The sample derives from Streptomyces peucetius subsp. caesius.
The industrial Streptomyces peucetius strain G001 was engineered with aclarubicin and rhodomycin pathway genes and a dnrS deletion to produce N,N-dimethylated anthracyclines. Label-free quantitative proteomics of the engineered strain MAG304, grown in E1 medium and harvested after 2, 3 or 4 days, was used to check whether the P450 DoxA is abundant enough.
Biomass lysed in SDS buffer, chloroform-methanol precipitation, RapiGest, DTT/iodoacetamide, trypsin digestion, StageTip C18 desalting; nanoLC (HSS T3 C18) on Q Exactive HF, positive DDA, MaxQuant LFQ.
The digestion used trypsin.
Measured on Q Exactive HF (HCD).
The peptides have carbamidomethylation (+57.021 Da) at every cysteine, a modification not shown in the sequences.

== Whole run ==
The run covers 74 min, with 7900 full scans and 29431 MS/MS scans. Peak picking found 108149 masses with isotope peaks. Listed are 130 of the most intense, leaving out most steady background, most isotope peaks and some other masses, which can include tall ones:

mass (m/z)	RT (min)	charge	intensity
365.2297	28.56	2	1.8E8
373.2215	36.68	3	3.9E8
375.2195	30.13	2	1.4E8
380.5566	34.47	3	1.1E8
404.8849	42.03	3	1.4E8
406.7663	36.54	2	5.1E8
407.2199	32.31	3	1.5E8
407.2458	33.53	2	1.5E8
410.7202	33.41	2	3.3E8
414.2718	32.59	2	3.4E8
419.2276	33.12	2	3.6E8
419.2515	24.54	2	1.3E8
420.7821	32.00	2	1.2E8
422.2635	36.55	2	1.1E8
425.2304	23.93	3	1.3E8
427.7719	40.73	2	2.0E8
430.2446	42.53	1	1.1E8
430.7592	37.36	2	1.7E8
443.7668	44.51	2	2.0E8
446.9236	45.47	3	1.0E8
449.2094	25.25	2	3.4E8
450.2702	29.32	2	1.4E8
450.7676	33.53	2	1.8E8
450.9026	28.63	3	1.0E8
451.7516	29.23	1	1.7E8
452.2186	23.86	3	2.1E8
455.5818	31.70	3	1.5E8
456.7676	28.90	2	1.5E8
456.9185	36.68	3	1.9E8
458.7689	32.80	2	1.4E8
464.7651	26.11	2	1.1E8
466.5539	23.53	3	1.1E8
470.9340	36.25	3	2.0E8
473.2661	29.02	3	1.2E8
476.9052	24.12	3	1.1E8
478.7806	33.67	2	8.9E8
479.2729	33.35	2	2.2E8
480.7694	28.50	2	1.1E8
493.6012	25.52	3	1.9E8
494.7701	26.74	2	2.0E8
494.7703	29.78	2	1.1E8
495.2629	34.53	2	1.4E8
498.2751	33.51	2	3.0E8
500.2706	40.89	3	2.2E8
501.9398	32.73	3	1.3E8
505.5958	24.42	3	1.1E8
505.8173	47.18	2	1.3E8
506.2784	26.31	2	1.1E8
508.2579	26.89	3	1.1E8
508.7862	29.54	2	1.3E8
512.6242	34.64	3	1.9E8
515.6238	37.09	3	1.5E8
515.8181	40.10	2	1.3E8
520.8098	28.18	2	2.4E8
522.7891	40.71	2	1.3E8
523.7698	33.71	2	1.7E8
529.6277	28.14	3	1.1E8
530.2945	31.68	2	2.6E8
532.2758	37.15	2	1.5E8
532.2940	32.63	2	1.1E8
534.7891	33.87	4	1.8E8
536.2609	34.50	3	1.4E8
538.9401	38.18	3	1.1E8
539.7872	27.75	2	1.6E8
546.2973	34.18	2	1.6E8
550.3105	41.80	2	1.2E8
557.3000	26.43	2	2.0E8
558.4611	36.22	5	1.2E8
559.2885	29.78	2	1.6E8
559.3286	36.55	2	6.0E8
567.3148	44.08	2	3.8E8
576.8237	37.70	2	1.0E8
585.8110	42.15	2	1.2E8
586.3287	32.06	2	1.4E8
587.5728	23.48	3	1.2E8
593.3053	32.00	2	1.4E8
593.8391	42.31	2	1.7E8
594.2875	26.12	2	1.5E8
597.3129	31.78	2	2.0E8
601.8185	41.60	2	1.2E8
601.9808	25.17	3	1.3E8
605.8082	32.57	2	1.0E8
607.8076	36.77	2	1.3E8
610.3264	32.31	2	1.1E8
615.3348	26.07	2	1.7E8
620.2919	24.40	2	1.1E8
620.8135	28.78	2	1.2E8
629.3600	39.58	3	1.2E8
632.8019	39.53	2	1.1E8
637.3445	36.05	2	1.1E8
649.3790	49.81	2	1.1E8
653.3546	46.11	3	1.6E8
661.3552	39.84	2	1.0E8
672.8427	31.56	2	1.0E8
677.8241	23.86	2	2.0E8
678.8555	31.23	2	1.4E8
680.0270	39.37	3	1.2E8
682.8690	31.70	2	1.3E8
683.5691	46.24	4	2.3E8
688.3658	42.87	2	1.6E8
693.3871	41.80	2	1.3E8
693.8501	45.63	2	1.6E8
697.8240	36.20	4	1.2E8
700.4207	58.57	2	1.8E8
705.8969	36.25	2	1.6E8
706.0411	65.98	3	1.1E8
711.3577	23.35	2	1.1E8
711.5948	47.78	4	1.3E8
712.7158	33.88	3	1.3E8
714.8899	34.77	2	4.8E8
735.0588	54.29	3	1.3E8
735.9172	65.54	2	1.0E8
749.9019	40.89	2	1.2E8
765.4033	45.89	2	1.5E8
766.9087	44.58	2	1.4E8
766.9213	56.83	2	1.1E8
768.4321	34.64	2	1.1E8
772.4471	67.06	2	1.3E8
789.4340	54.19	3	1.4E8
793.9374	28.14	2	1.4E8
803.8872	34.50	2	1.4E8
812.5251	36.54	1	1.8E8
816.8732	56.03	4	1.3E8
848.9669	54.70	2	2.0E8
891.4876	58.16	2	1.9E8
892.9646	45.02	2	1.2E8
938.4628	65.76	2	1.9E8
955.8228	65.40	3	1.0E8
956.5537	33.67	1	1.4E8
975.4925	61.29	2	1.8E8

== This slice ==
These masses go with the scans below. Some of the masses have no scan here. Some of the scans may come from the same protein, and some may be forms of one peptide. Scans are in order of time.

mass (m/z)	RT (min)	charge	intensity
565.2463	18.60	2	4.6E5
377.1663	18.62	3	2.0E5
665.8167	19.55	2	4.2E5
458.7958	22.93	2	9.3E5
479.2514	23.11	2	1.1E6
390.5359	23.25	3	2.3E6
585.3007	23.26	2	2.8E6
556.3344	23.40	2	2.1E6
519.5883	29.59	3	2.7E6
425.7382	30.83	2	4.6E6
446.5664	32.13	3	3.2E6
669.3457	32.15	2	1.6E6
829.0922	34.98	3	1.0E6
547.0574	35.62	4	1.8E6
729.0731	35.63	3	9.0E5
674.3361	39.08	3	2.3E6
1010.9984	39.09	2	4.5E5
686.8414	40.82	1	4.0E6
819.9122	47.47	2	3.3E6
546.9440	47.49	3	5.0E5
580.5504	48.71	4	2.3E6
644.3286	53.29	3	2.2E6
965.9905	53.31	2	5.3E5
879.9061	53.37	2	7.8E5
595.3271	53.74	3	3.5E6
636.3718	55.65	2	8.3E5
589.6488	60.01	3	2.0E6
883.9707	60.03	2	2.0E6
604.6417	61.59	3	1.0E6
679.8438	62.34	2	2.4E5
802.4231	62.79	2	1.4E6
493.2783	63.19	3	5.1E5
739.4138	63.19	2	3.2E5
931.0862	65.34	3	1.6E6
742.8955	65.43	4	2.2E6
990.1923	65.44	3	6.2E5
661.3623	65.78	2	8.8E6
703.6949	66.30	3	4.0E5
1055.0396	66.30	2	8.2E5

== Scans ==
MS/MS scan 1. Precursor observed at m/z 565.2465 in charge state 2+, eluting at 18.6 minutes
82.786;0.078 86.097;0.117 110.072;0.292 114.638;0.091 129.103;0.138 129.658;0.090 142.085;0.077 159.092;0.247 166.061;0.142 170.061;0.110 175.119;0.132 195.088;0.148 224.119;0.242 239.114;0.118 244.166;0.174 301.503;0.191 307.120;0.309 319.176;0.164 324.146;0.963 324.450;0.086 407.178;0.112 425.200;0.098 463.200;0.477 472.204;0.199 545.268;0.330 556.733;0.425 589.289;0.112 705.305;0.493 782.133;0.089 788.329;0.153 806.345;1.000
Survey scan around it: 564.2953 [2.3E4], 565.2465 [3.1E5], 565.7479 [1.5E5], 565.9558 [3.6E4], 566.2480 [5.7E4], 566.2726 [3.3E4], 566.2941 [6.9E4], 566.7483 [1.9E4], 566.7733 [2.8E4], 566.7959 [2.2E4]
Annotated peaks:
| m/z | ion |
|---|---|
| 806.35 | y7 |
| 324.15 | b2 |
| 705.31 | y6 |
| 463.20 | y8-H2O 2+ |
| 556.73 | precursor-NH3 2+ |
| 545.27 | y5 |
| 110.07 | imm H |
| 159.09 | imm W |
| 472.20 | y8 2+ |
| 319.18 | y3 |
| 788.33 | y7-H2O |
| 175.12 | y1 |
| 239.11 | internal HT |
| 407.18 | b3-H2O |
| 425.20 | b3 |
Hits:
#1 WHTCPESGR 0.99

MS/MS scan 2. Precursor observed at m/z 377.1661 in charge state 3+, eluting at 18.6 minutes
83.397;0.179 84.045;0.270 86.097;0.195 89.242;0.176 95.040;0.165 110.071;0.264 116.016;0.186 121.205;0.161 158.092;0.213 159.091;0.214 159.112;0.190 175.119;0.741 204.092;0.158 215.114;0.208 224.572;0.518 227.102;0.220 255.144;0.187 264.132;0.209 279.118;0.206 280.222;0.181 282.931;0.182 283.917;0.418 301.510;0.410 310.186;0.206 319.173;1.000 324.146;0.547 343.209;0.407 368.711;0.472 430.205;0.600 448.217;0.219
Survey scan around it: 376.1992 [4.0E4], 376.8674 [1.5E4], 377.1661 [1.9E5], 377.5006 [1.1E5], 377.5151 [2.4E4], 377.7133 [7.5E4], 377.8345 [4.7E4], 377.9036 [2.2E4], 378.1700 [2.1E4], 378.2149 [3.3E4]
The same neutral mass as scan 1, in a different charge state and at about the same time. Shared peaks include scan 1's b2, y1 and y3.
Annotated peaks:
| m/z | ion |
|---|---|
| 319.17 | y3 |
| 175.12 | y1 |
| 430.21 | y4-H2O |
| 324.15 | b2 |
| 84.05 | imm E-H2O |
| 110.07 | imm H |
| 227.10 | internal PE |
| 448.22 | y4 |
| 159.09 | imm W |
| 158.09 | y1-NH3 |
| 264.13 | y5-H2O 2+ |
| 215.11 | y2-NH3 |
| 204.09 | b3-H2O 2+ |
Hits:
#1 WHTCPESGR 0.95

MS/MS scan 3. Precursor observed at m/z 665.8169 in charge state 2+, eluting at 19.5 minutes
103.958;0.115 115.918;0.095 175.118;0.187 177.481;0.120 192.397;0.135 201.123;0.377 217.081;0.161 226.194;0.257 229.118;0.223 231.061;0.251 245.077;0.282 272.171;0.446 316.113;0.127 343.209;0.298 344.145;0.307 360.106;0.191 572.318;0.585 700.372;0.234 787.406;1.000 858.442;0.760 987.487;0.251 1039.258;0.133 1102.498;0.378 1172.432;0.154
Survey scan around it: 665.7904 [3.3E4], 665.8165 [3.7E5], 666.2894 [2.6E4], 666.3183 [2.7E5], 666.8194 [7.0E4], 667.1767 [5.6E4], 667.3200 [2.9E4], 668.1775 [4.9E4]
Annotated peaks:
| m/z | ion |
|---|---|
| 787.41 | y7 |
| 858.44 | y8 |
| 572.32 | y5 |
| 272.17 | y2 |
| 1102.50 | y10 |
| 201.12 | a2 |
| 344.15 | b3 |
| 343.21 | y3 |
| 245.08 | internal DE |
| 231.06 | internal DD |
| 987.49 | y9 |
| 700.37 | y6 |
| 229.12 | b2 |
| 360.11 | internal DDE |
| 175.12 | y1 |
| 217.08 | internal DE-CO |
| 316.11 | internal DEA |
Hits:
#1 LDDEASQTQAPR 0.99

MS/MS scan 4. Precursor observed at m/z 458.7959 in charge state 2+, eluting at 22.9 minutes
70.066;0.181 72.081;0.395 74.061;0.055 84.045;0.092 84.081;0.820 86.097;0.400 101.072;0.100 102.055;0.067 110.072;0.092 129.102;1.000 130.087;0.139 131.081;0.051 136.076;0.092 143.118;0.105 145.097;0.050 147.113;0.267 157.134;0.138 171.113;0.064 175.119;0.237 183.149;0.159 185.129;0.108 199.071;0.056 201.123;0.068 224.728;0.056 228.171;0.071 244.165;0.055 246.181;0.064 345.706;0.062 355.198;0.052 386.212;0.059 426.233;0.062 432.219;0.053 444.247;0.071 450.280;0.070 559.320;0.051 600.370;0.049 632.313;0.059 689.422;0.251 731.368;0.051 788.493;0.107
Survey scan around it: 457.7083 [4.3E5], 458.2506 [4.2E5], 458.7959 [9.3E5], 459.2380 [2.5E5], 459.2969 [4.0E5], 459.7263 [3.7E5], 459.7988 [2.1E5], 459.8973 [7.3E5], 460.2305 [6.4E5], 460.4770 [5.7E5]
Annotated peaks:
| m/z | ion |
|---|---|
| 129.10 | y1-H2O |
| 84.08 | imm K-NH3 |
| 86.10 | imm L/I |
| 72.08 | imm V |
| 147.11 | y1 |
| 689.42 | y7 |
| 130.09 | y1-NH3 |
| 788.49 | y8 |
| 228.17 | b2 |
| 450.28 | precursor-NH3 2+ |
| 246.18 | y2 |
| 74.06 | imm T |
| 600.37 | b6 |
Hits:
#1 KVSATIAVK 0.99

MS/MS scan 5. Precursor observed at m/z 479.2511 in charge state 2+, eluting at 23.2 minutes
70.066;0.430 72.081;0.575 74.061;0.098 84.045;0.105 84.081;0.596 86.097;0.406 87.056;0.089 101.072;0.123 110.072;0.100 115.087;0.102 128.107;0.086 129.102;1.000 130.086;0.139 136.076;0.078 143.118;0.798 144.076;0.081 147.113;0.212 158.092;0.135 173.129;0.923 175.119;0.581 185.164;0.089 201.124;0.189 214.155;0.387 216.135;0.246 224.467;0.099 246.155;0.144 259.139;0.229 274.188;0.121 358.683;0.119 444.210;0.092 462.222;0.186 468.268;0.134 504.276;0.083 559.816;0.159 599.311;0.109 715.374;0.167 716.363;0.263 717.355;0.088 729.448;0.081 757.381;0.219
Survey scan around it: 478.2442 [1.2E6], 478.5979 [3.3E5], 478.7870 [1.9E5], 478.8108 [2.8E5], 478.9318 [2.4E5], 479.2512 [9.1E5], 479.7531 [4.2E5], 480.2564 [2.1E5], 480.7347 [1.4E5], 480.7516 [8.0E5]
Annotated peaks:
| m/z | ion |
|---|---|
| 173.13 | a2 |
| 175.12 | y1 |
| 72.08 | imm V |
| 86.10 | imm L/I |
| 757.38 | y7 |
| 201.12 | b2 |
| 158.09 | y1-NH3 |
| 468.27 | y4 |
| 274.19 | y2 |
| 599.31 | y5 |
| 110.07 | imm H |
Hits:
#1 SISAMGHVR 0.99

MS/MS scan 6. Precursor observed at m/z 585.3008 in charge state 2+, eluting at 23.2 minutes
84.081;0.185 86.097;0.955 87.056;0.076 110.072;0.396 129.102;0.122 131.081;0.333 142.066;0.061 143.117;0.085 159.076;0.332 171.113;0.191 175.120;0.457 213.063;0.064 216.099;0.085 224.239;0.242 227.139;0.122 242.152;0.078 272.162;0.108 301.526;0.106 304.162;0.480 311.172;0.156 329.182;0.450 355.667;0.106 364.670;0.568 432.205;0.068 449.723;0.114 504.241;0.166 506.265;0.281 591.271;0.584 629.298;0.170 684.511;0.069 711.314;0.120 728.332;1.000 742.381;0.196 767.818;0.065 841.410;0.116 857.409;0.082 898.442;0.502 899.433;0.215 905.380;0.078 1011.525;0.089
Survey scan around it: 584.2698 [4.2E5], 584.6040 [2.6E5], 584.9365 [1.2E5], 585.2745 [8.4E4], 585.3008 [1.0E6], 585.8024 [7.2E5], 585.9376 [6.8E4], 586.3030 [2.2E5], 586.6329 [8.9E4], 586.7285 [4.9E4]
Annotated peaks:
| m/z | ion |
|---|---|
| 728.33 | y6 |
| 86.10 | imm L/I |
| 591.27 | y5 |
| 364.67 | y6 2+ |
| 898.44 | y8 |
| 304.16 | y2 |
| 175.12 | y1 |
| 329.18 | b4 |
| 110.07 | imm H |
| 131.08 | a2 |
| 159.08 | b2 |
| 506.27 | y9 2+ |
| 171.11 | internal LG |
| 504.24 | y4 |
| 311.17 | b4-H2O |
| 711.31 | y6-NH3 |
| 841.41 | y7 |
| 449.72 | y8 2+ |
| 272.16 | b3 |
| 355.67 | y6-H2O 2+ |
| 1011.53 | y9 |
| 143.12 | internal LG-CO |
| 242.15 | internal ALG |
Hits:
#1 SALGIHSAEER 0.99

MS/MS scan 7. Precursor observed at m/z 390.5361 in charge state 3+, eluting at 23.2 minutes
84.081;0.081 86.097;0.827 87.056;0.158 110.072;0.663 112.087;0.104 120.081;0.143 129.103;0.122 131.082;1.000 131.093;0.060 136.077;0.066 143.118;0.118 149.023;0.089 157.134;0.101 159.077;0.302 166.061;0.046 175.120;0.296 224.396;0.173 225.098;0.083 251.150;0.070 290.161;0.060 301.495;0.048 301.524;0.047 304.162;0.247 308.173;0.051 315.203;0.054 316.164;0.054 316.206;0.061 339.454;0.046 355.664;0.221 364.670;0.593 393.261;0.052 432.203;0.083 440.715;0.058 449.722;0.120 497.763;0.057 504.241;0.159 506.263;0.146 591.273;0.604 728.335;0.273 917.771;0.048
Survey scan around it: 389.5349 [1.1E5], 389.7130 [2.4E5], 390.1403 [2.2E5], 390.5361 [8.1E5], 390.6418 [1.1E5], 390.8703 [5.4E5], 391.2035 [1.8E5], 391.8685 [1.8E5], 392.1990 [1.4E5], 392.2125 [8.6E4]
The same neutral mass as scan 6, at another charge and at about the same time. Shared peaks include that scan's y1, y2, y4, y5, y6, y6 2+, y8 2+ and y9 2+.
Annotated peaks:
| m/z | ion |
|---|---|
| 131.08 | a2 |
| 86.10 | imm L/I |
| 110.07 | imm H |
| 591.27 | y5 |
| 364.67 | y6 2+ |
| 159.08 | b2 |
| 175.12 | y1 |
| 728.34 | y6 |
| 304.16 | y2 |
| 355.66 | y6-H2O 2+ |
| 504.24 | y4 |
| 506.26 | y9 2+ |
| 449.72 | y8 2+ |
| 112.09 | imm R-NH3 |
| 225.10 | internal HS |
| 251.15 | internal IH |
| 290.16 | b6 2+ |
| 440.72 | y8-H2O 2+ |
| 308.17 | internal GIH |
Hits:
#1 SALGIHSAEER 0.99

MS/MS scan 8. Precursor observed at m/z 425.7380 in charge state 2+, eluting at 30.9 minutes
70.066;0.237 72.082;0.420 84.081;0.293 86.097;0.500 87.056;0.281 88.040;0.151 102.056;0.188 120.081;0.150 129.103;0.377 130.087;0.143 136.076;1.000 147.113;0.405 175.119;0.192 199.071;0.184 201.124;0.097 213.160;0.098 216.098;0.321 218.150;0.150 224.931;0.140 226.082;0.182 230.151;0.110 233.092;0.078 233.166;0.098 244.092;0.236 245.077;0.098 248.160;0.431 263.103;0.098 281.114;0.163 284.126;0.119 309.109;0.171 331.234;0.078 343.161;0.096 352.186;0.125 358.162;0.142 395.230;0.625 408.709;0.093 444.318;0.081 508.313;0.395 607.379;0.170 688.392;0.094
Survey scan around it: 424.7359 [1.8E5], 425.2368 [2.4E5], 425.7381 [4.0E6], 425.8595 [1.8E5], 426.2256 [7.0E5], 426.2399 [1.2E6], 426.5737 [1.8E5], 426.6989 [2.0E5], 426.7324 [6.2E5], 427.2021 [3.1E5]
Annotated peaks:
| m/z | ion |
|---|---|
| 395.23 | y3 |
| 86.10 | imm L/I |
| 248.16 | y2 |
| 72.08 | imm V |
| 147.11 | y1 |
| 508.31 | y4 |
| 129.10 | y1-H2O |
| 216.10 | a2 |
| 84.08 | imm K-NH3 |
| 87.06 | a1 |
| 244.09 | b2 |
| 102.06 | imm E |
| 226.08 | b2-H2O |
| 607.38 | y5 |
| 120.08 | imm F |
| 130.09 | y1-NH3 |
| 230.15 | y2-H2O |
| 213.16 | internal VI |
| 343.16 | b3 |
Hits:
#1 NEVIFTK 0.99

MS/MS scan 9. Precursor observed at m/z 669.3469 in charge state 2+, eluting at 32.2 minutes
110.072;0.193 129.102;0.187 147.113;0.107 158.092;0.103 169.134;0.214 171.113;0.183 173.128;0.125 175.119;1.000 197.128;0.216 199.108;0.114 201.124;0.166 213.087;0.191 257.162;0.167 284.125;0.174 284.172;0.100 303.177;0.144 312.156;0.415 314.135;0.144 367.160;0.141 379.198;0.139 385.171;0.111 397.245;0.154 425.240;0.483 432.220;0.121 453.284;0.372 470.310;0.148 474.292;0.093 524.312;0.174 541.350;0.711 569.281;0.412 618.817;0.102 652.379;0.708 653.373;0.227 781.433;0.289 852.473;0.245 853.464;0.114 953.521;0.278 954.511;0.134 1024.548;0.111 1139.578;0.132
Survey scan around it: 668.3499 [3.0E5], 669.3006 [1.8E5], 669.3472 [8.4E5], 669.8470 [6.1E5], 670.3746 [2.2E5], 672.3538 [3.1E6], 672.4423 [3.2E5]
Annotated peaks:
| m/z | ion |
|---|---|
| 175.12 | y1 |
| 569.28 | y5 |
| 781.43 | y7 |
| 953.52 | y9 |
| 852.47 | y8 |
| 110.07 | imm H |
| 213.09 | internal PD |
| 171.11 | a2 |
| 284.13 | internal PDA |
| 303.18 | y3 |
| 314.14 | b3 |
| 367.16 | b4-H2O |
| 1139.58 | y11 |
| 432.22 | y4 |
| 199.11 | b2 |
| 385.17 | b4 |
| 1024.55 | y10 |
| 158.09 | y1-NH3 |
| 618.82 | y12 2+ |
Hits:
#1 TPDATALVHEAGR 0.99

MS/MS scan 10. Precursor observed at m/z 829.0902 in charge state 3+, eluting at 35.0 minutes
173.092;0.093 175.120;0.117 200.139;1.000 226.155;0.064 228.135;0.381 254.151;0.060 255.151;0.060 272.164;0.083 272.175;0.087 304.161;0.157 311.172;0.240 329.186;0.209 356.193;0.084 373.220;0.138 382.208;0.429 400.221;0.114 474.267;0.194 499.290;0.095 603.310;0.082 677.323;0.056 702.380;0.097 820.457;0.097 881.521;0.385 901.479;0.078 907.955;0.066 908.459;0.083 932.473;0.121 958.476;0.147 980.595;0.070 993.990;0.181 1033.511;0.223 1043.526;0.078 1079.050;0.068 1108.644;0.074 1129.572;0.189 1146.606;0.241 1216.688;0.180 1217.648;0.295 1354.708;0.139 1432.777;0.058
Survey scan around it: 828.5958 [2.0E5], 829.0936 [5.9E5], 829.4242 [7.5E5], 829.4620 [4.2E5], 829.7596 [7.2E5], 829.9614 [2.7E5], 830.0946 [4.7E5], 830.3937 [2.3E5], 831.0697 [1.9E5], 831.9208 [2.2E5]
Annotated peaks: no ion series assigned
Hits: unassigned

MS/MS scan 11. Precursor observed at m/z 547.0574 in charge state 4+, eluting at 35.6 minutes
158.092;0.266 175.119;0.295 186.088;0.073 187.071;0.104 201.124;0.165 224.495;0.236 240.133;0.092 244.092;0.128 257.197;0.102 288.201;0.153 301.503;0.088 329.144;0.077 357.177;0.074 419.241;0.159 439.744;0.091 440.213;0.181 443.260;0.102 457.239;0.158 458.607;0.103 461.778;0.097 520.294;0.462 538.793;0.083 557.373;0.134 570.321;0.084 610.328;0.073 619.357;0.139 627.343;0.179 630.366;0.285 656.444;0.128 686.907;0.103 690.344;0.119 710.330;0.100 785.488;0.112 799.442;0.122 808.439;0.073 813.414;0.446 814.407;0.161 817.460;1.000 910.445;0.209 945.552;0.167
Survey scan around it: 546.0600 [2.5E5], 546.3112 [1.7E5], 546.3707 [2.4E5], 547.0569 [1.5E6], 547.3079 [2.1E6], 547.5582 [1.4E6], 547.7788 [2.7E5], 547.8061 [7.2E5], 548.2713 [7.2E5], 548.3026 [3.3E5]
Annotated peaks:
| m/z | ion |
|---|---|
| 817.46 | y7 |
| 520.29 | y4 |
| 813.41 | b8 |
| 175.12 | y1 |
| 630.37 | y11 2+ |
| 158.09 | y1-NH3 |
| 440.21 | b4-NH3 |
| 627.34 | b6 |
| 945.55 | y8 |
| 201.12 | internal TV |
| 419.24 | y3 |
| 457.24 | b4 |
| 288.20 | y2 |
| 619.36 | y5 |
| 244.09 | internal GAD |
| 799.44 | y7-H2O |
| 187.07 | internal AD |
| 686.91 | y12 2+ |
| 257.20 | internal KK |
| 443.26 | internal GEKK |
| 570.32 | b5 |
| 329.14 | internal AEQ |
| 357.18 | internal LGAD |
| 610.33 | b6-NH3 |
| 808.44 | y15 2+ |
Hits:
#1 KAEQLGADLGEKKPTVTMLR 0.99

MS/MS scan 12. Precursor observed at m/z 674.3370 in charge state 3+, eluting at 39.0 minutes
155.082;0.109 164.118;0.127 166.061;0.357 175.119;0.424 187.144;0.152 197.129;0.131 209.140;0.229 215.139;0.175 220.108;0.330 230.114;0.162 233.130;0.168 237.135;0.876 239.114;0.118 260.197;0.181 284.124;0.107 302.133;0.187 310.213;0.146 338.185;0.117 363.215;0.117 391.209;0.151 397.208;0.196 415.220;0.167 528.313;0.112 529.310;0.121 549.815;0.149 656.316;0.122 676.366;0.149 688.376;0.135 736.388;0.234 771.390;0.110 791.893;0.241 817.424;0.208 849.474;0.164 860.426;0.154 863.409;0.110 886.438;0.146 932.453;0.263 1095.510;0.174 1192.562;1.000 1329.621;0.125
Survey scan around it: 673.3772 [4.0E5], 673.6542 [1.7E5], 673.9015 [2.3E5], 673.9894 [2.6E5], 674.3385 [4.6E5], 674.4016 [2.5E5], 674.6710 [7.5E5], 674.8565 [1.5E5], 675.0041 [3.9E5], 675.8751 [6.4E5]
Annotated peaks:
| m/z | ion |
|---|---|
| 1192.56 | y9 |
| 237.14 | b2 |
| 175.12 | y1 |
| 932.45 | y7 |
| 791.89 | y13 2+ |
| 209.14 | a2 |
| 817.42 | y6 |
| 1095.51 | y8 |
| 415.22 | b8 2+ |
| 391.21 | internal PGVH |
| 688.38 | y5 |
| 1329.62 | y10 |
| 656.32 | y10-H2O 2+ |
| 239.11 | internal HT |
| 338.19 | b3 |
| 155.08 | internal PG |
Hits:
#1 VHTTPGVHPYDEVVWER 0.99

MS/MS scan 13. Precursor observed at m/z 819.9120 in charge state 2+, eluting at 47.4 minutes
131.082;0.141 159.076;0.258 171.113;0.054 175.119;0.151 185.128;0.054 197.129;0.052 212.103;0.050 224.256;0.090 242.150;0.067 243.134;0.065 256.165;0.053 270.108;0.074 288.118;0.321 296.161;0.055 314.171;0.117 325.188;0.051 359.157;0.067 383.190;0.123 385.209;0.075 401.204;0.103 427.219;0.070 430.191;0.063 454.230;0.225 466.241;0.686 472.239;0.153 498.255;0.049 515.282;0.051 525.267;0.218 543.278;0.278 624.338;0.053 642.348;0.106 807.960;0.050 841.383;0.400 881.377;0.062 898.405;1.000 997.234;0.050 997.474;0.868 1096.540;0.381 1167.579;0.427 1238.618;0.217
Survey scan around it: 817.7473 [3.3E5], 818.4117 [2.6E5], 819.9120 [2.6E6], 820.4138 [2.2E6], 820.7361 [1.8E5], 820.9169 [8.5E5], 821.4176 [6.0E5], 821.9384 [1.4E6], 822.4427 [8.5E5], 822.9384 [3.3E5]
Annotated peaks:
| m/z | ion |
|---|---|
| 898.41 | y8 |
| 997.47 | y9 |
| 466.24 | y4 |
| 1167.58 | y11 |
| 841.38 | y7 |
| 1096.54 | y10 |
| 288.12 | b3 |
| 543.28 | b6 |
| 159.08 | b2 |
| 454.23 | b5-H2O |
| 525.27 | b6-H2O |
| 1238.62 | y12 |
| 472.24 | b5 |
| 175.12 | y1 |
| 131.08 | a2 |
| 383.19 | b4-H2O |
| 314.17 | internal AEL |
| 642.35 | b7 |
| 401.20 | b4 |
| 385.21 | internal AELA |
| 270.11 | b3-H2O |
| 242.15 | internal AAV |
| 243.13 | internal EL |
| 881.38 | y8-NH3 |
| 296.16 | internal AEL-H2O |
| 171.11 | internal AV |
| 185.13 | internal LA |
| 256.17 | internal LAA |
| 624.34 | b7-H2O |
| 515.28 | a6 |
Hits:
#1 SAELAAVVGPYDGYAR 0.99

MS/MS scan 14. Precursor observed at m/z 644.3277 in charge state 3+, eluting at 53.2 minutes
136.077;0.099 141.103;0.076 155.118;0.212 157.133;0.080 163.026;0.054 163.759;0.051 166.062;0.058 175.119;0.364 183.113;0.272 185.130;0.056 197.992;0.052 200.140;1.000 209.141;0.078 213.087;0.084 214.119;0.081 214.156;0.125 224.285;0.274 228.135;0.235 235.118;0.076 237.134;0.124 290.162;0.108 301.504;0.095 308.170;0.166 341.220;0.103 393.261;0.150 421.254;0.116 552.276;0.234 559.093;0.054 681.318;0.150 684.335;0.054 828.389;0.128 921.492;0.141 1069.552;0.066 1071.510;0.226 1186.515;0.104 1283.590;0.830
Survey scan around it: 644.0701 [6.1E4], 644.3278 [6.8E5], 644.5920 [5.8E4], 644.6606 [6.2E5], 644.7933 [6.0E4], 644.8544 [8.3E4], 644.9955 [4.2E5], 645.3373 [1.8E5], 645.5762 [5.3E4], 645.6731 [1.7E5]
Annotated peaks:
| m/z | ion |
|---|---|
| 200.14 | a2 |
| 1283.59 | y11 |
| 175.12 | y1 |
| 228.14 | b2 |
| 552.28 | y4 |
| 1071.51 | y9 |
| 308.17 | internal AVH |
| 681.32 | y5 |
| 828.39 | y6 |
| 237.13 | internal VH |
| 421.25 | internal IAVH |
| 341.22 | b3 |
| 136.08 | imm Y |
| 213.09 | internal PD |
| 157.13 | internal IA-CO |
| 209.14 | internal VH-CO |
| 235.12 | internal HP |
| 185.13 | internal IA |
Hits:
#1 NLIAVHPDGSVFEYVDR 0.99

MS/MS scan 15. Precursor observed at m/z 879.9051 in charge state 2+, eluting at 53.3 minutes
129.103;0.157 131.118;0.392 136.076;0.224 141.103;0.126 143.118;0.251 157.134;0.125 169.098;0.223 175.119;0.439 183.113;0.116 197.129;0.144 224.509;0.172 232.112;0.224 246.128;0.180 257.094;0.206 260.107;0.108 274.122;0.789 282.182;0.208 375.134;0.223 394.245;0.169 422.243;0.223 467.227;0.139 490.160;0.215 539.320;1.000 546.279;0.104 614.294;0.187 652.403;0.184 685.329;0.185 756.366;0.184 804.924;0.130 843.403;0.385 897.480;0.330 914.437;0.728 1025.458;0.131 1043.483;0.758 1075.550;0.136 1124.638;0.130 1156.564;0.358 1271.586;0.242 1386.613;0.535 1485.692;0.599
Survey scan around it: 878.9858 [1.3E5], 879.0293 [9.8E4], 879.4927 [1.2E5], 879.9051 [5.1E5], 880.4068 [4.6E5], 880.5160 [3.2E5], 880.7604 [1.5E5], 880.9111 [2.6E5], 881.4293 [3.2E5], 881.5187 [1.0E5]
Annotated peaks:
| m/z | ion |
|---|---|
| 274.12 | b2 |
| 1043.48 | y9 |
| 914.44 | y8 |
| 1485.69 | y13 |
| 1386.61 | y12 |
| 175.12 | y1 |
| 843.40 | y7 |
| 1156.56 | y10 |
| 1271.59 | y11 |
| 136.08 | imm Y |
| 232.11 | internal CV-CO |
| 375.13 | internal CVD |
| 490.16 | internal CVDD |
| 614.29 | y4 |
| 685.33 | y5 |
| 756.37 | y6 |
| 246.13 | a2 |
| 467.23 | y3 |
| 1025.46 | y9-H2O |
| 260.11 | internal CV |
Hits:
#1 ICVDDLEASAAFYER 0.99

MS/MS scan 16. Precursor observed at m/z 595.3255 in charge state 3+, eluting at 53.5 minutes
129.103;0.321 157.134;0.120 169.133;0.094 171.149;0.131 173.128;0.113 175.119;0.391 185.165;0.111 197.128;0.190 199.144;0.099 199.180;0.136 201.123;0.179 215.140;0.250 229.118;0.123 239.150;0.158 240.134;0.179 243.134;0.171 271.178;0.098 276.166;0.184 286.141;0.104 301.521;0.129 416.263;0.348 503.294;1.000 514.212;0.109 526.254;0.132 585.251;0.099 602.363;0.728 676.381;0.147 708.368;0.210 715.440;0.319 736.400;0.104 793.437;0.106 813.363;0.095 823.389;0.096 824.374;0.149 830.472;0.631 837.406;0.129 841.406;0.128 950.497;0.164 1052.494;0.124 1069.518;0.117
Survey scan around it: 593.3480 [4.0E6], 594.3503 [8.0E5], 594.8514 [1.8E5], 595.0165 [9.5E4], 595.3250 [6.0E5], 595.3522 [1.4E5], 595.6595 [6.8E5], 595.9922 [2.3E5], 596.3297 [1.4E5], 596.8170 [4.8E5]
Annotated peaks:
| m/z | ion |
|---|---|
| 503.29 | y5 |
| 602.36 | y6 |
| 830.47 | y8 |
| 175.12 | y1 |
| 416.26 | y4 |
| 240.13 | b2-NH3 |
| 201.12 | internal ID-CO |
| 239.15 | b2-H2O |
| 824.37 | b8-NH3 |
| 526.25 | b10-H2O 2+ |
| 841.41 | b8 |
| 1052.49 | b10-NH3 |
| 229.12 | internal ID |
| 1069.52 | b10 |
| 514.21 | internal PASEE |
| 585.25 | internal PASEEA |
| 271.18 | y2-NH3 |
| 823.39 | b8-H2O |
Hits:
#1 QKPASEEAIDLVSGALR 0.90

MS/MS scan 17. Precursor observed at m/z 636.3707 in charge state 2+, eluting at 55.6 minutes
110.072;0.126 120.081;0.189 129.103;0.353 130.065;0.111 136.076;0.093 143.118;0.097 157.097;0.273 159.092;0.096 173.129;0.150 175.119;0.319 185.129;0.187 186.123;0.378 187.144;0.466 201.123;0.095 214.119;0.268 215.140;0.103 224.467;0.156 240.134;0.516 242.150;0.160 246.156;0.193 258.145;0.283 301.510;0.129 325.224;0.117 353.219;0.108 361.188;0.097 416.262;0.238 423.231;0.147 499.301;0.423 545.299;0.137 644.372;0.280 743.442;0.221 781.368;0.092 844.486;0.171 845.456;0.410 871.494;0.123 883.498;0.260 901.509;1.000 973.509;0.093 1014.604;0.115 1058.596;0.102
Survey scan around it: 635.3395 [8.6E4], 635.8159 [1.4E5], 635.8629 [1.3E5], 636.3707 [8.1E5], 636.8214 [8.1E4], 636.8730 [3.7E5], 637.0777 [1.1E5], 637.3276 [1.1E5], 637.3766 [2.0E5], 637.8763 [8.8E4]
Annotated peaks:
| m/z | ion |
|---|---|
| 901.51 | y9 |
| 240.13 | b3-H2O |
| 187.14 | internal TI-CO |
| 129.10 | a2 |
| 175.12 | y1 |
| 258.15 | b3 |
| 644.37 | y6 |
| 157.10 | b2 |
| 883.50 | y9-H2O |
| 416.26 | y4 |
| 743.44 | y7 |
| 246.16 | y2 |
| 185.13 | internal LA |
| 844.49 | y8 |
| 242.15 | internal GLA |
| 173.13 | internal VT-CO |
| 545.30 | y5 |
| 1014.60 | y10 |
| 353.22 | b4-H2O |
| 215.14 | internal TI |
| 201.12 | internal VT |
Hits:
#1 GVTIGTVVEGLAR 0.99

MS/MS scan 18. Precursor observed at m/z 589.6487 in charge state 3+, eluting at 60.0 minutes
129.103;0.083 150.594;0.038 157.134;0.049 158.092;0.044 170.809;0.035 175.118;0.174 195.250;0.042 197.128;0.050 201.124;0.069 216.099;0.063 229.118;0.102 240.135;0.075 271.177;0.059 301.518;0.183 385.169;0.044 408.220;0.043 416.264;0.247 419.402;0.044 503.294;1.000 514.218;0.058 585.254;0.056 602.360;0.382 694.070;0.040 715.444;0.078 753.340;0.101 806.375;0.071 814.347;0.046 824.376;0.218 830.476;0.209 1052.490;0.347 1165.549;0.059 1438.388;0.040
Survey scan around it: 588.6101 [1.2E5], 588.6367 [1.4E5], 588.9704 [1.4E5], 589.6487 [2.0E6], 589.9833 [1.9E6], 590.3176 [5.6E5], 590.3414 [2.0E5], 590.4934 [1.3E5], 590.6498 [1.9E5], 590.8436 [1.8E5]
Compared with scan 16, the neutral mass is about 17.03 Da lighter. The peaks in common include scan 16's y1, y4, y5, y6 and y8. Shifted by that mass: that scan's b8 to 824.38, b10 to 1052.49.
Annotated peaks:
| m/z | ion |
|---|---|
| 503.29 | y5 |
| 602.36 | y6 |
| 1052.49 | b10 |
| 416.26 | y4 |
| 824.38 | b8 |
| 830.48 | y8 |
| 175.12 | y1 |
| 229.12 | internal ID |
| 753.34 | b7 |
| 715.44 | y7 |
| 240.14 | b2 |
| 806.38 | b8-H2O |
| 201.12 | internal ID-CO |
| 216.10 | internal SGA |
| 271.18 | y2-NH3 |
| 585.25 | internal PASEEA |
| 385.17 | internal PASE |
| 158.09 | y1-NH3 |
| 408.22 | b4 |
Hits:
#1 (pyro)-QKPASEEAIDLVSGALR 0.99

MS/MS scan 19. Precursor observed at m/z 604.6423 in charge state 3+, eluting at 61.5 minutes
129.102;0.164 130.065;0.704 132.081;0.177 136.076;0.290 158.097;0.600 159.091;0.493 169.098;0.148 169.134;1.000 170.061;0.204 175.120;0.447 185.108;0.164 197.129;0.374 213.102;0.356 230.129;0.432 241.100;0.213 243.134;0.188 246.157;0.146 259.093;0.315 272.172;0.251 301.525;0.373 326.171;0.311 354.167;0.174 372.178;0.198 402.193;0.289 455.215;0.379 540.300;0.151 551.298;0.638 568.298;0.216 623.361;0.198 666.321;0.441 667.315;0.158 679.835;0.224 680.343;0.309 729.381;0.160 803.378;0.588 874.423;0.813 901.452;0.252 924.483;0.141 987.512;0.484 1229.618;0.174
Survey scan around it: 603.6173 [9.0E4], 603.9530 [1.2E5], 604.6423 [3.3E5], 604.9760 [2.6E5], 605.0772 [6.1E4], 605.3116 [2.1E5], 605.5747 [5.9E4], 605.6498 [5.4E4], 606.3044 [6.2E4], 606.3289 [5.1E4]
Annotated peaks:
| m/z | ion |
|---|---|
| 874.42 | y8 |
| 551.30 | y5 |
| 803.38 | y7 |
| 159.09 | imm W |
| 987.51 | y9 |
| 175.12 | y1 |
| 666.32 | y6 |
| 230.13 | a2 |
| 455.22 | internal PVEE |
| 326.17 | internal PVE |
| 680.34 | y12 2+ iso1 |
| 402.19 | y7 2+ |
| 679.84 | y12 2+ |
| 568.30 | internal PVEEL |
| 372.18 | internal EEL |
| 354.17 | internal EEL-H2O |
| 1229.62 | y11 |
| 729.38 | y13 2+ |
| 246.16 | y2 |
Hits:
#1 WAPVEELLAHDSAFAR 0.99

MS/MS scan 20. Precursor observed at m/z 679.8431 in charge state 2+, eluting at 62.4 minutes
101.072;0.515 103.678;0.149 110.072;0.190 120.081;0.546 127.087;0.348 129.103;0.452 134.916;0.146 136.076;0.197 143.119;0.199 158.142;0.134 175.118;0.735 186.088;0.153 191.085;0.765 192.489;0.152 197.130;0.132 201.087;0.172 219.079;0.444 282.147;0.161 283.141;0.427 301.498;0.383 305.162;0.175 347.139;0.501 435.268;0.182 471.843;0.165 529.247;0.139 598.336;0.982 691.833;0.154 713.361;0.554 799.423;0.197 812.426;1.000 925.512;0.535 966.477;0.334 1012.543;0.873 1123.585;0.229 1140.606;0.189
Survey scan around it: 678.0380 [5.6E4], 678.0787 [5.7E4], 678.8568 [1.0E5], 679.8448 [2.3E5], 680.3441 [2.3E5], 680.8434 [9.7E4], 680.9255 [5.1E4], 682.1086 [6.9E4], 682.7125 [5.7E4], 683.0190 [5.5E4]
Annotated peaks:
| m/z | ion |
|---|---|
| 812.43 | y6 |
| 598.34 | y4 |
| 1012.54 | y8 |
| 191.09 | a2 |
| 175.12 | y1 |
| 713.36 | y5 |
| 120.08 | imm F |
| 925.51 | y7 |
| 101.07 | imm Q |
| 347.14 | b3 |
| 219.08 | b2 |
| 283.14 | b3-CH4SO |
| 1123.59 | y9-NH3 |
| 136.08 | imm Y |
| 1140.61 | y9 |
| 435.27 | y3 |
| 305.16 | y2-NH3 |
| 529.25 | b5-H2O |
Hits:
#1 M(ox)AQSIVDYIFR 0.99

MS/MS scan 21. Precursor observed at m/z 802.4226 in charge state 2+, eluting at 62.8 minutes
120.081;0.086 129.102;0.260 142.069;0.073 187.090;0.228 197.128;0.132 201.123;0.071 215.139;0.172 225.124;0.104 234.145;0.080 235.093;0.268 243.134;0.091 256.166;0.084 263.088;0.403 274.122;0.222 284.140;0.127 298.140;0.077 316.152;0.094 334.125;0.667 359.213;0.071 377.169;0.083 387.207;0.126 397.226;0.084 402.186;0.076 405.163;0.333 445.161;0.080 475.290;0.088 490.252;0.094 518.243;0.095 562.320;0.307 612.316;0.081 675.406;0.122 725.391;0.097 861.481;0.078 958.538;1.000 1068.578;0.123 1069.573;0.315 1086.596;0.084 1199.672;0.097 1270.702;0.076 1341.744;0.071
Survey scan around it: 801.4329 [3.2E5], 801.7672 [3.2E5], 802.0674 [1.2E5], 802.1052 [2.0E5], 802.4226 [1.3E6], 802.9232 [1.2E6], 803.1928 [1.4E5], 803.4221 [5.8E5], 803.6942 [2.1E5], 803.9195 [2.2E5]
Annotated peaks:
| m/z | ion |
|---|---|
| 958.54 | y9 |
| 334.13 | b3 |
| 263.09 | b2 |
| 405.16 | b4 |
| 1069.57 | y10-NH3 |
| 562.32 | y6 |
| 235.09 | a2 |
| 129.10 | y1-H2O |
| 274.12 | internal MAA |
| 284.14 | internal PW |
| 387.21 | internal MAAI |
| 1068.58 | y10-H2O |
| 675.41 | y7 |
| 1199.67 | y11 |
| 518.24 | b5 |
| 490.25 | a5 |
| 475.29 | y5 |
| 397.23 | internal PWI |
| 1086.60 | y10 |
| 256.17 | internal AAI |
| 377.17 | a4 |
| 612.32 | internal PWISGA |
| 234.15 | y2 |
| 861.48 | y8 |
| 1270.70 | y12 |
| 201.12 | internal IS |
| 1341.74 | y13 |
Hits:
#1 MMAAIQPWISGALSK 0.99

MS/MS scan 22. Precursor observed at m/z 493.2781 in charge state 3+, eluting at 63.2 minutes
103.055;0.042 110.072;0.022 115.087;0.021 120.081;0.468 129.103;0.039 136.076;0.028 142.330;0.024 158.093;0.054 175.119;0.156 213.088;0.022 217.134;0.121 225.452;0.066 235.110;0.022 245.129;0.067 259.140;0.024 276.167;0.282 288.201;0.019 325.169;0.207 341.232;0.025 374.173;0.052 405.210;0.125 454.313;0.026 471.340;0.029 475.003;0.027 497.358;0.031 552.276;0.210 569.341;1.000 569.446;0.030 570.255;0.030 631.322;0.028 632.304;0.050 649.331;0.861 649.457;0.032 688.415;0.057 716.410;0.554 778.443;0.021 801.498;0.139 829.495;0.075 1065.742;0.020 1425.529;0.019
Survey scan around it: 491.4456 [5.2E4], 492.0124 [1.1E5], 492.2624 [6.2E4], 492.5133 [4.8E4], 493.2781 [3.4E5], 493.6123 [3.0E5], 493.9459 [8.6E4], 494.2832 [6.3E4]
Annotated peaks:
| m/z | ion |
|---|---|
| 569.34 | b5 |
| 649.33 | y5 |
| 716.41 | b6 |
| 120.08 | imm F |
| 276.17 | y2 |
| 552.28 | y4 |
| 325.17 | y5 2+ |
| 175.12 | y1 |
| 801.50 | a7 |
| 405.21 | y3 |
| 217.13 | internal PF-CO |
| 829.50 | b7 |
| 245.13 | internal PF |
| 688.42 | a6 |
| 158.09 | y1-NH3 |
| 374.17 | internal PFE |
| 632.30 | y5-NH3 |
| 631.32 | y5-H2O |
| 454.31 | b4 |
| 341.23 | b3 |
| 259.14 | y2-NH3 |
Hits:
#1 RLALDFLPFETR 0.99

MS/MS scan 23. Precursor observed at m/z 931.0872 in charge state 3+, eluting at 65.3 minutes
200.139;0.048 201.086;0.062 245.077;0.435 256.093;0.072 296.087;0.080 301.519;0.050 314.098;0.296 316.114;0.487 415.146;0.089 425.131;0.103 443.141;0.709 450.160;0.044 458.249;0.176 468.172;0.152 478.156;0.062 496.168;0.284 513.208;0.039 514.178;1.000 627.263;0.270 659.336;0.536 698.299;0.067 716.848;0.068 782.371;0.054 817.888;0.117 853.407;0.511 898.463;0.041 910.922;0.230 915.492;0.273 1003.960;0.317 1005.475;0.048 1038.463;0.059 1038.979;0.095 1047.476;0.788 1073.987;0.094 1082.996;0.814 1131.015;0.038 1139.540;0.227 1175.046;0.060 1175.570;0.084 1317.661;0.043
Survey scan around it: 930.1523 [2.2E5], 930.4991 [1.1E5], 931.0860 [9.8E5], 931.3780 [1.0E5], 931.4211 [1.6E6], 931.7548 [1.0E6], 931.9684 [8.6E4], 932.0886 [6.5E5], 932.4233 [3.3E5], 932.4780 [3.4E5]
Annotated peaks:
| m/z | ion |
|---|---|
| 514.18 | b5 |
| 1083.00 | y20 2+ |
| 1047.48 | y19 2+ |
| 443.14 | b4 |
| 659.34 | y12 2+ |
| 853.41 | y16 2+ |
| 316.11 | internal DEA |
| 245.08 | internal DE |
| 1003.96 | y18 2+ |
| 314.10 | b3 |
| 496.17 | b5-H2O |
| 915.49 | y8 |
| 627.26 | b6 |
| 910.92 | y17 2+ |
| 1139.54 | y21 2+ |
| 458.25 | y8 2+ |
| 817.89 | y15 2+ |
| 425.13 | b4-H2O |
| 1073.99 | y20-H2O 2+ |
| 415.15 | a4 |
| 296.09 | b3-H2O |
| 716.85 | y13 2+ |
| 698.30 | b7 |
| 201.09 | internal EA |
| 1175.05 | y22 2+ |
| 1038.46 | y19-H2O 2+ |
| 782.37 | y14 2+ |
| 1317.66 | y12 |
| 898.46 | y8-NH3 |
| 1131.02 | y21-NH3 2+ |
Hits:
#1 (pyro)-QSDEALASWDAAMDTVSDAAHAAYRR 0.99

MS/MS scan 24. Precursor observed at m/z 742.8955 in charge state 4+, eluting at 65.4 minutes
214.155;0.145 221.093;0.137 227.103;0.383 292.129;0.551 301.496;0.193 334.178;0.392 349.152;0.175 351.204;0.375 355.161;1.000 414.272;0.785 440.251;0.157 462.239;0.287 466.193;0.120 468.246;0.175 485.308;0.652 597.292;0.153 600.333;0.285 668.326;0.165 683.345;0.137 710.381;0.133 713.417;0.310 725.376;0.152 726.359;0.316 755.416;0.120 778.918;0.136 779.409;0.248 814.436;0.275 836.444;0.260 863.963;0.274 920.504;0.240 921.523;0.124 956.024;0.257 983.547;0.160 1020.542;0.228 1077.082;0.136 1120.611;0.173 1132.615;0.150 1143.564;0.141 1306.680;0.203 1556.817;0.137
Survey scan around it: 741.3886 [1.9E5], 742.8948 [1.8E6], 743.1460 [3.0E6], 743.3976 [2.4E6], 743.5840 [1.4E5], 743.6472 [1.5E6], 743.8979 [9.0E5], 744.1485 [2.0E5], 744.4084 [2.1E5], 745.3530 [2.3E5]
Annotated peaks:
| m/z | ion |
|---|---|
| 355.16 | internal QPE |
| 414.27 | y4 |
| 485.31 | y5 |
| 292.13 | internal YQ |
| 334.18 | b3 |
| 227.10 | internal PE |
| 713.42 | y7 |
| 462.24 | b4 |
| 600.33 | y6 |
| 814.44 | y16 2+ |
| 863.96 | y17 2+ |
| 836.44 | y24 3+ |
| 956.02 | y19 2+ |
| 920.50 | y18 2+ |
| 1020.54 | y20 2+ |
| 1306.68 | y13 |
| 349.15 | internal GYQ |
| 468.25 | internal PEQI |
| 1120.61 | y11 |
| 668.33 | internal PEQIEA |
| 983.55 | y10 |
| 1132.62 | y22-NH3 2+ |
| 1556.82 | y15 |
| 221.09 | internal GY |
| 1077.08 | y21 2+ |
| 778.92 | y15 2+ |
| 710.38 | y14 2+ |
Hits:
#1 LGYQPEQIEAIVAHIADHGNVIDAPGLK 0.99

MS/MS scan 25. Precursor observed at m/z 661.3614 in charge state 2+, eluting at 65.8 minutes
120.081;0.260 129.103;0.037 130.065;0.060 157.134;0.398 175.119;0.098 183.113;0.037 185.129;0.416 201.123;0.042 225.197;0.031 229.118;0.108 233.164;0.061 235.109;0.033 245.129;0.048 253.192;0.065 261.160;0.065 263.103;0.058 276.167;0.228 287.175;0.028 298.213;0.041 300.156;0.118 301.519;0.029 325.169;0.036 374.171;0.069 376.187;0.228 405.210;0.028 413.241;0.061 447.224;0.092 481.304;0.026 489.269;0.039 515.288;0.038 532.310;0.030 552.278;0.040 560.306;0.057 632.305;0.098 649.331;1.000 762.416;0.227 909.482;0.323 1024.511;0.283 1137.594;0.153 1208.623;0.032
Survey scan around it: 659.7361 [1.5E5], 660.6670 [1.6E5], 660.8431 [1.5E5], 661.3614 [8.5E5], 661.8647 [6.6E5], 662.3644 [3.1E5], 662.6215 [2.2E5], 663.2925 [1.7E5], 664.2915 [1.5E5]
Against scan 22, this peptide measures about 156.10 Da lighter. Shared peaks include scan 22's y1, y2, y3, y4, y5 and y5 2+. Shifted by that mass: that scan's b3 to 185.13 (b2 here), b4 to 298.21 (b3 here), b5 to 413.24 (b4 here), b6 to 560.31 (b5 here).
Annotated peaks:
| m/z | ion |
|---|---|
| 649.33 | y5 |
| 185.13 | b2 |
| 157.13 | a2 |
| 909.48 | y7 |
| 1024.51 | y8 |
| 120.08 | imm F |
| 276.17 | y2 |
| 376.19 | internal LDF |
| 762.42 | y6 |
| 1137.59 | y9 |
| 300.16 | internal ALD |
| 229.12 | internal LD |
| 632.31 | y5-NH3 |
| 175.12 | y1 |
| 447.22 | internal ALDF |
| 374.17 | internal PFE |
| 261.16 | internal FL |
| 233.16 | internal FL-CO |
| 413.24 | b4 |
| 263.10 | internal DF |
| 560.31 | b5 |
| 245.13 | internal PF |
| 201.12 | internal LD-CO |
| 298.21 | b3 |
| 552.28 | y4 |
| 489.27 | internal LDFL |
| 325.17 | y5 2+ |
| 235.11 | internal DF-CO |
| 1208.62 | y10 |
| 532.31 | a5 |
| 405.21 | y3 |
Hits:
#1 LALDFLPFETR 0.99

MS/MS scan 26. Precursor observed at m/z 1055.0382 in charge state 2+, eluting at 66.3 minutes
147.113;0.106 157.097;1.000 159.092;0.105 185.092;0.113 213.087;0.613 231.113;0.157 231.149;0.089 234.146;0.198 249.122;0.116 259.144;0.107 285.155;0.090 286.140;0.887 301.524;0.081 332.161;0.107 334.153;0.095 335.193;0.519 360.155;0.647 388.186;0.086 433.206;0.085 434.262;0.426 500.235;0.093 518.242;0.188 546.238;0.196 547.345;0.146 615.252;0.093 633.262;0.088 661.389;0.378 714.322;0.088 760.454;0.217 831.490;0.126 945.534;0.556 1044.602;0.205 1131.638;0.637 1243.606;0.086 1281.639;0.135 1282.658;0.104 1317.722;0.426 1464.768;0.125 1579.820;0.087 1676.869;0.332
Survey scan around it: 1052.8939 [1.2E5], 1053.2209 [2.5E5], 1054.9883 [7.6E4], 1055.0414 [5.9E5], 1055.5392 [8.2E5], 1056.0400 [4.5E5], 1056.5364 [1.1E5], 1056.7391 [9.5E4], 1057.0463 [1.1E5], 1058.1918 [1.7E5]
Annotated peaks:
| m/z | ion |
|---|---|
| 157.10 | b2 |
| 286.14 | b3 |
| 360.16 | internal FPD |
| 1131.64 | y11 |
| 213.09 | internal PD |
| 945.53 | y9 |
| 335.19 | y3 |
| 1317.72 | y12 |
| 434.26 | y4 |
| 661.39 | y6 |
| 1676.87 | y15 |
| 760.45 | y7 |
| 1044.60 | y10 |
| 234.15 | y2 |
| 546.24 | internal PDFW |
| 547.35 | y5 |
| 831.49 | y8 |
| 1464.77 | y13 |
| 185.09 | internal PD-CO |
| 147.11 | y1 |
| 159.09 | imm W |
| 334.15 | internal FW |
| 285.16 | internal VNA |
| 1579.82 | y14 |
| 433.21 | b4 |
Hits:
#1 GVEFPDFWSVNAVNIVTSK 0.99

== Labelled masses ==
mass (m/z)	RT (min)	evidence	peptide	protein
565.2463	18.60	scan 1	WHTCPESGR	Vitamin B12-dependent ribonucleotide reductase (A0ABY6ICZ3)
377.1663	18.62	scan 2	WHTCPESGR	Vitamin B12-dependent ribonucleotide reductase (A0ABY6ICZ3)
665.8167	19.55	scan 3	LDDEASQTQAPR	-
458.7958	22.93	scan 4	KVSATIAVK	VOC family protein (A0ABY6IER7)
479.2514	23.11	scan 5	SISAMGHVR	Vitamin B12-dependent ribonucleotide reductase (A0ABY6ICZ3)
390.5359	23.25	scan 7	SALGIHSAEER	Vitamin B12-dependent ribonucleotide reductase (A0ABY6ICZ3)
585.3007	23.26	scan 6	SALGIHSAEER	Vitamin B12-dependent ribonucleotide reductase (A0ABY6ICZ3)
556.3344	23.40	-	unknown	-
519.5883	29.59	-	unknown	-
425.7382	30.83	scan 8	NEVIFTK	-
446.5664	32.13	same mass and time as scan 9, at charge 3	TPDATALVHEAGR	-
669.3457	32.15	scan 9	TPDATALVHEAGR	-
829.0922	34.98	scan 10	unknown	-
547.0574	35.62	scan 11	KAEQLGADLGEKKPTVTMLR	-
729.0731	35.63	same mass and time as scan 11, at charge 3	KAEQLGADLGEKKPTVTMLR	-
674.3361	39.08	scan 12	VHTTPGVHPYDEVVWER	Vitamin B12-dependent ribonucleotide reductase (A0ABY6ICZ3)
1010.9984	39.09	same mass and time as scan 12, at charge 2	VHTTPGVHPYDEVVWER	Vitamin B12-dependent ribonucleotide reductase (A0ABY6ICZ3)
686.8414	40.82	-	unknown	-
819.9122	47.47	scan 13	SAELAAVVGPYDGYAR	Vitamin B12-dependent ribonucleotide reductase (A0ABY6ICZ3)
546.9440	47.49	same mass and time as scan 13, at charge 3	SAELAAVVGPYDGYAR	Vitamin B12-dependent ribonucleotide reductase (A0ABY6ICZ3)
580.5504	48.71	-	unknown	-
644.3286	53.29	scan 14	NLIAVHPDGSVFEYVDR	VOC family protein (A0ABY6IER7)
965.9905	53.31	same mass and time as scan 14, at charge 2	NLIAVHPDGSVFEYVDR	VOC family protein (A0ABY6IER7)
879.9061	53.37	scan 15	ICVDDLEASAAFYER	VOC family protein (A0ABY6IER7)
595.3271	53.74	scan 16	QKPASEEAIDLVSGALR	-
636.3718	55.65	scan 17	GVTIGTVVEGLAR	-
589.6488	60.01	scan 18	(pyro)-QKPASEEAIDLVSGALR	-
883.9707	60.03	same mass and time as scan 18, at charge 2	(pyro)-QKPASEEAIDLVSGALR	-
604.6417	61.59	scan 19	WAPVEELLAHDSAFAR	-
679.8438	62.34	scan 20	M(ox)AQSIVDYIFR	Vitamin B12-dependent ribonucleotide reductase (A0ABY6ICZ3)
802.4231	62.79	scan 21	MMAAIQPWISGALSK	Vitamin B12-dependent ribonucleotide reductase (A0ABY6ICZ3)
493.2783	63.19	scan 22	RLALDFLPFETR	Vitamin B12-dependent ribonucleotide reductase (A0ABY6ICZ3)
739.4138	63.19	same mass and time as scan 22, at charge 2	RLALDFLPFETR	Vitamin B12-dependent ribonucleotide reductase (A0ABY6ICZ3)
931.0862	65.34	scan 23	(pyro)-QSDEALASWDAAMDTVSDAAHAAYRR	-
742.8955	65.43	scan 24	LGYQPEQIEAIVAHIADHGNVIDAPGLK	Vitamin B12-dependent ribonucleotide reductase (A0ABY6ICZ3)
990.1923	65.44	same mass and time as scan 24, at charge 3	LGYQPEQIEAIVAHIADHGNVIDAPGLK	Vitamin B12-dependent ribonucleotide reductase (A0ABY6ICZ3)
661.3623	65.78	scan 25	LALDFLPFETR	Vitamin B12-dependent ribonucleotide reductase (A0ABY6ICZ3)
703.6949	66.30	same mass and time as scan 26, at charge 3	GVEFPDFWSVNAVNIVTSK	Vitamin B12-dependent ribonucleotide reductase (A0ABY6ICZ3)
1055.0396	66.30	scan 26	GVEFPDFWSVNAVNIVTSK	Vitamin B12-dependent ribonucleotide reductase (A0ABY6ICZ3)

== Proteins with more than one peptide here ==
- Scans 1, 2, 5, 6, 7, 12, 13, 20, 21, 22, 24, 25 and 26: 11 peptides of Vitamin B12-dependent ribonucleotide reductase (OGH68_27705, A0ABY6ICZ3). These scans cover residues 28-44, 63-81, 351-359, 480-495, 601-628, 643-666 and 834-867 of its 960 residues.
- Scans 4, 14 and 15: 3 peptides of VOC family protein (OGH68_31255, A0ABY6IER7). These scans cover residues 10-24, 61-69 and 97-113 of its 118 residues.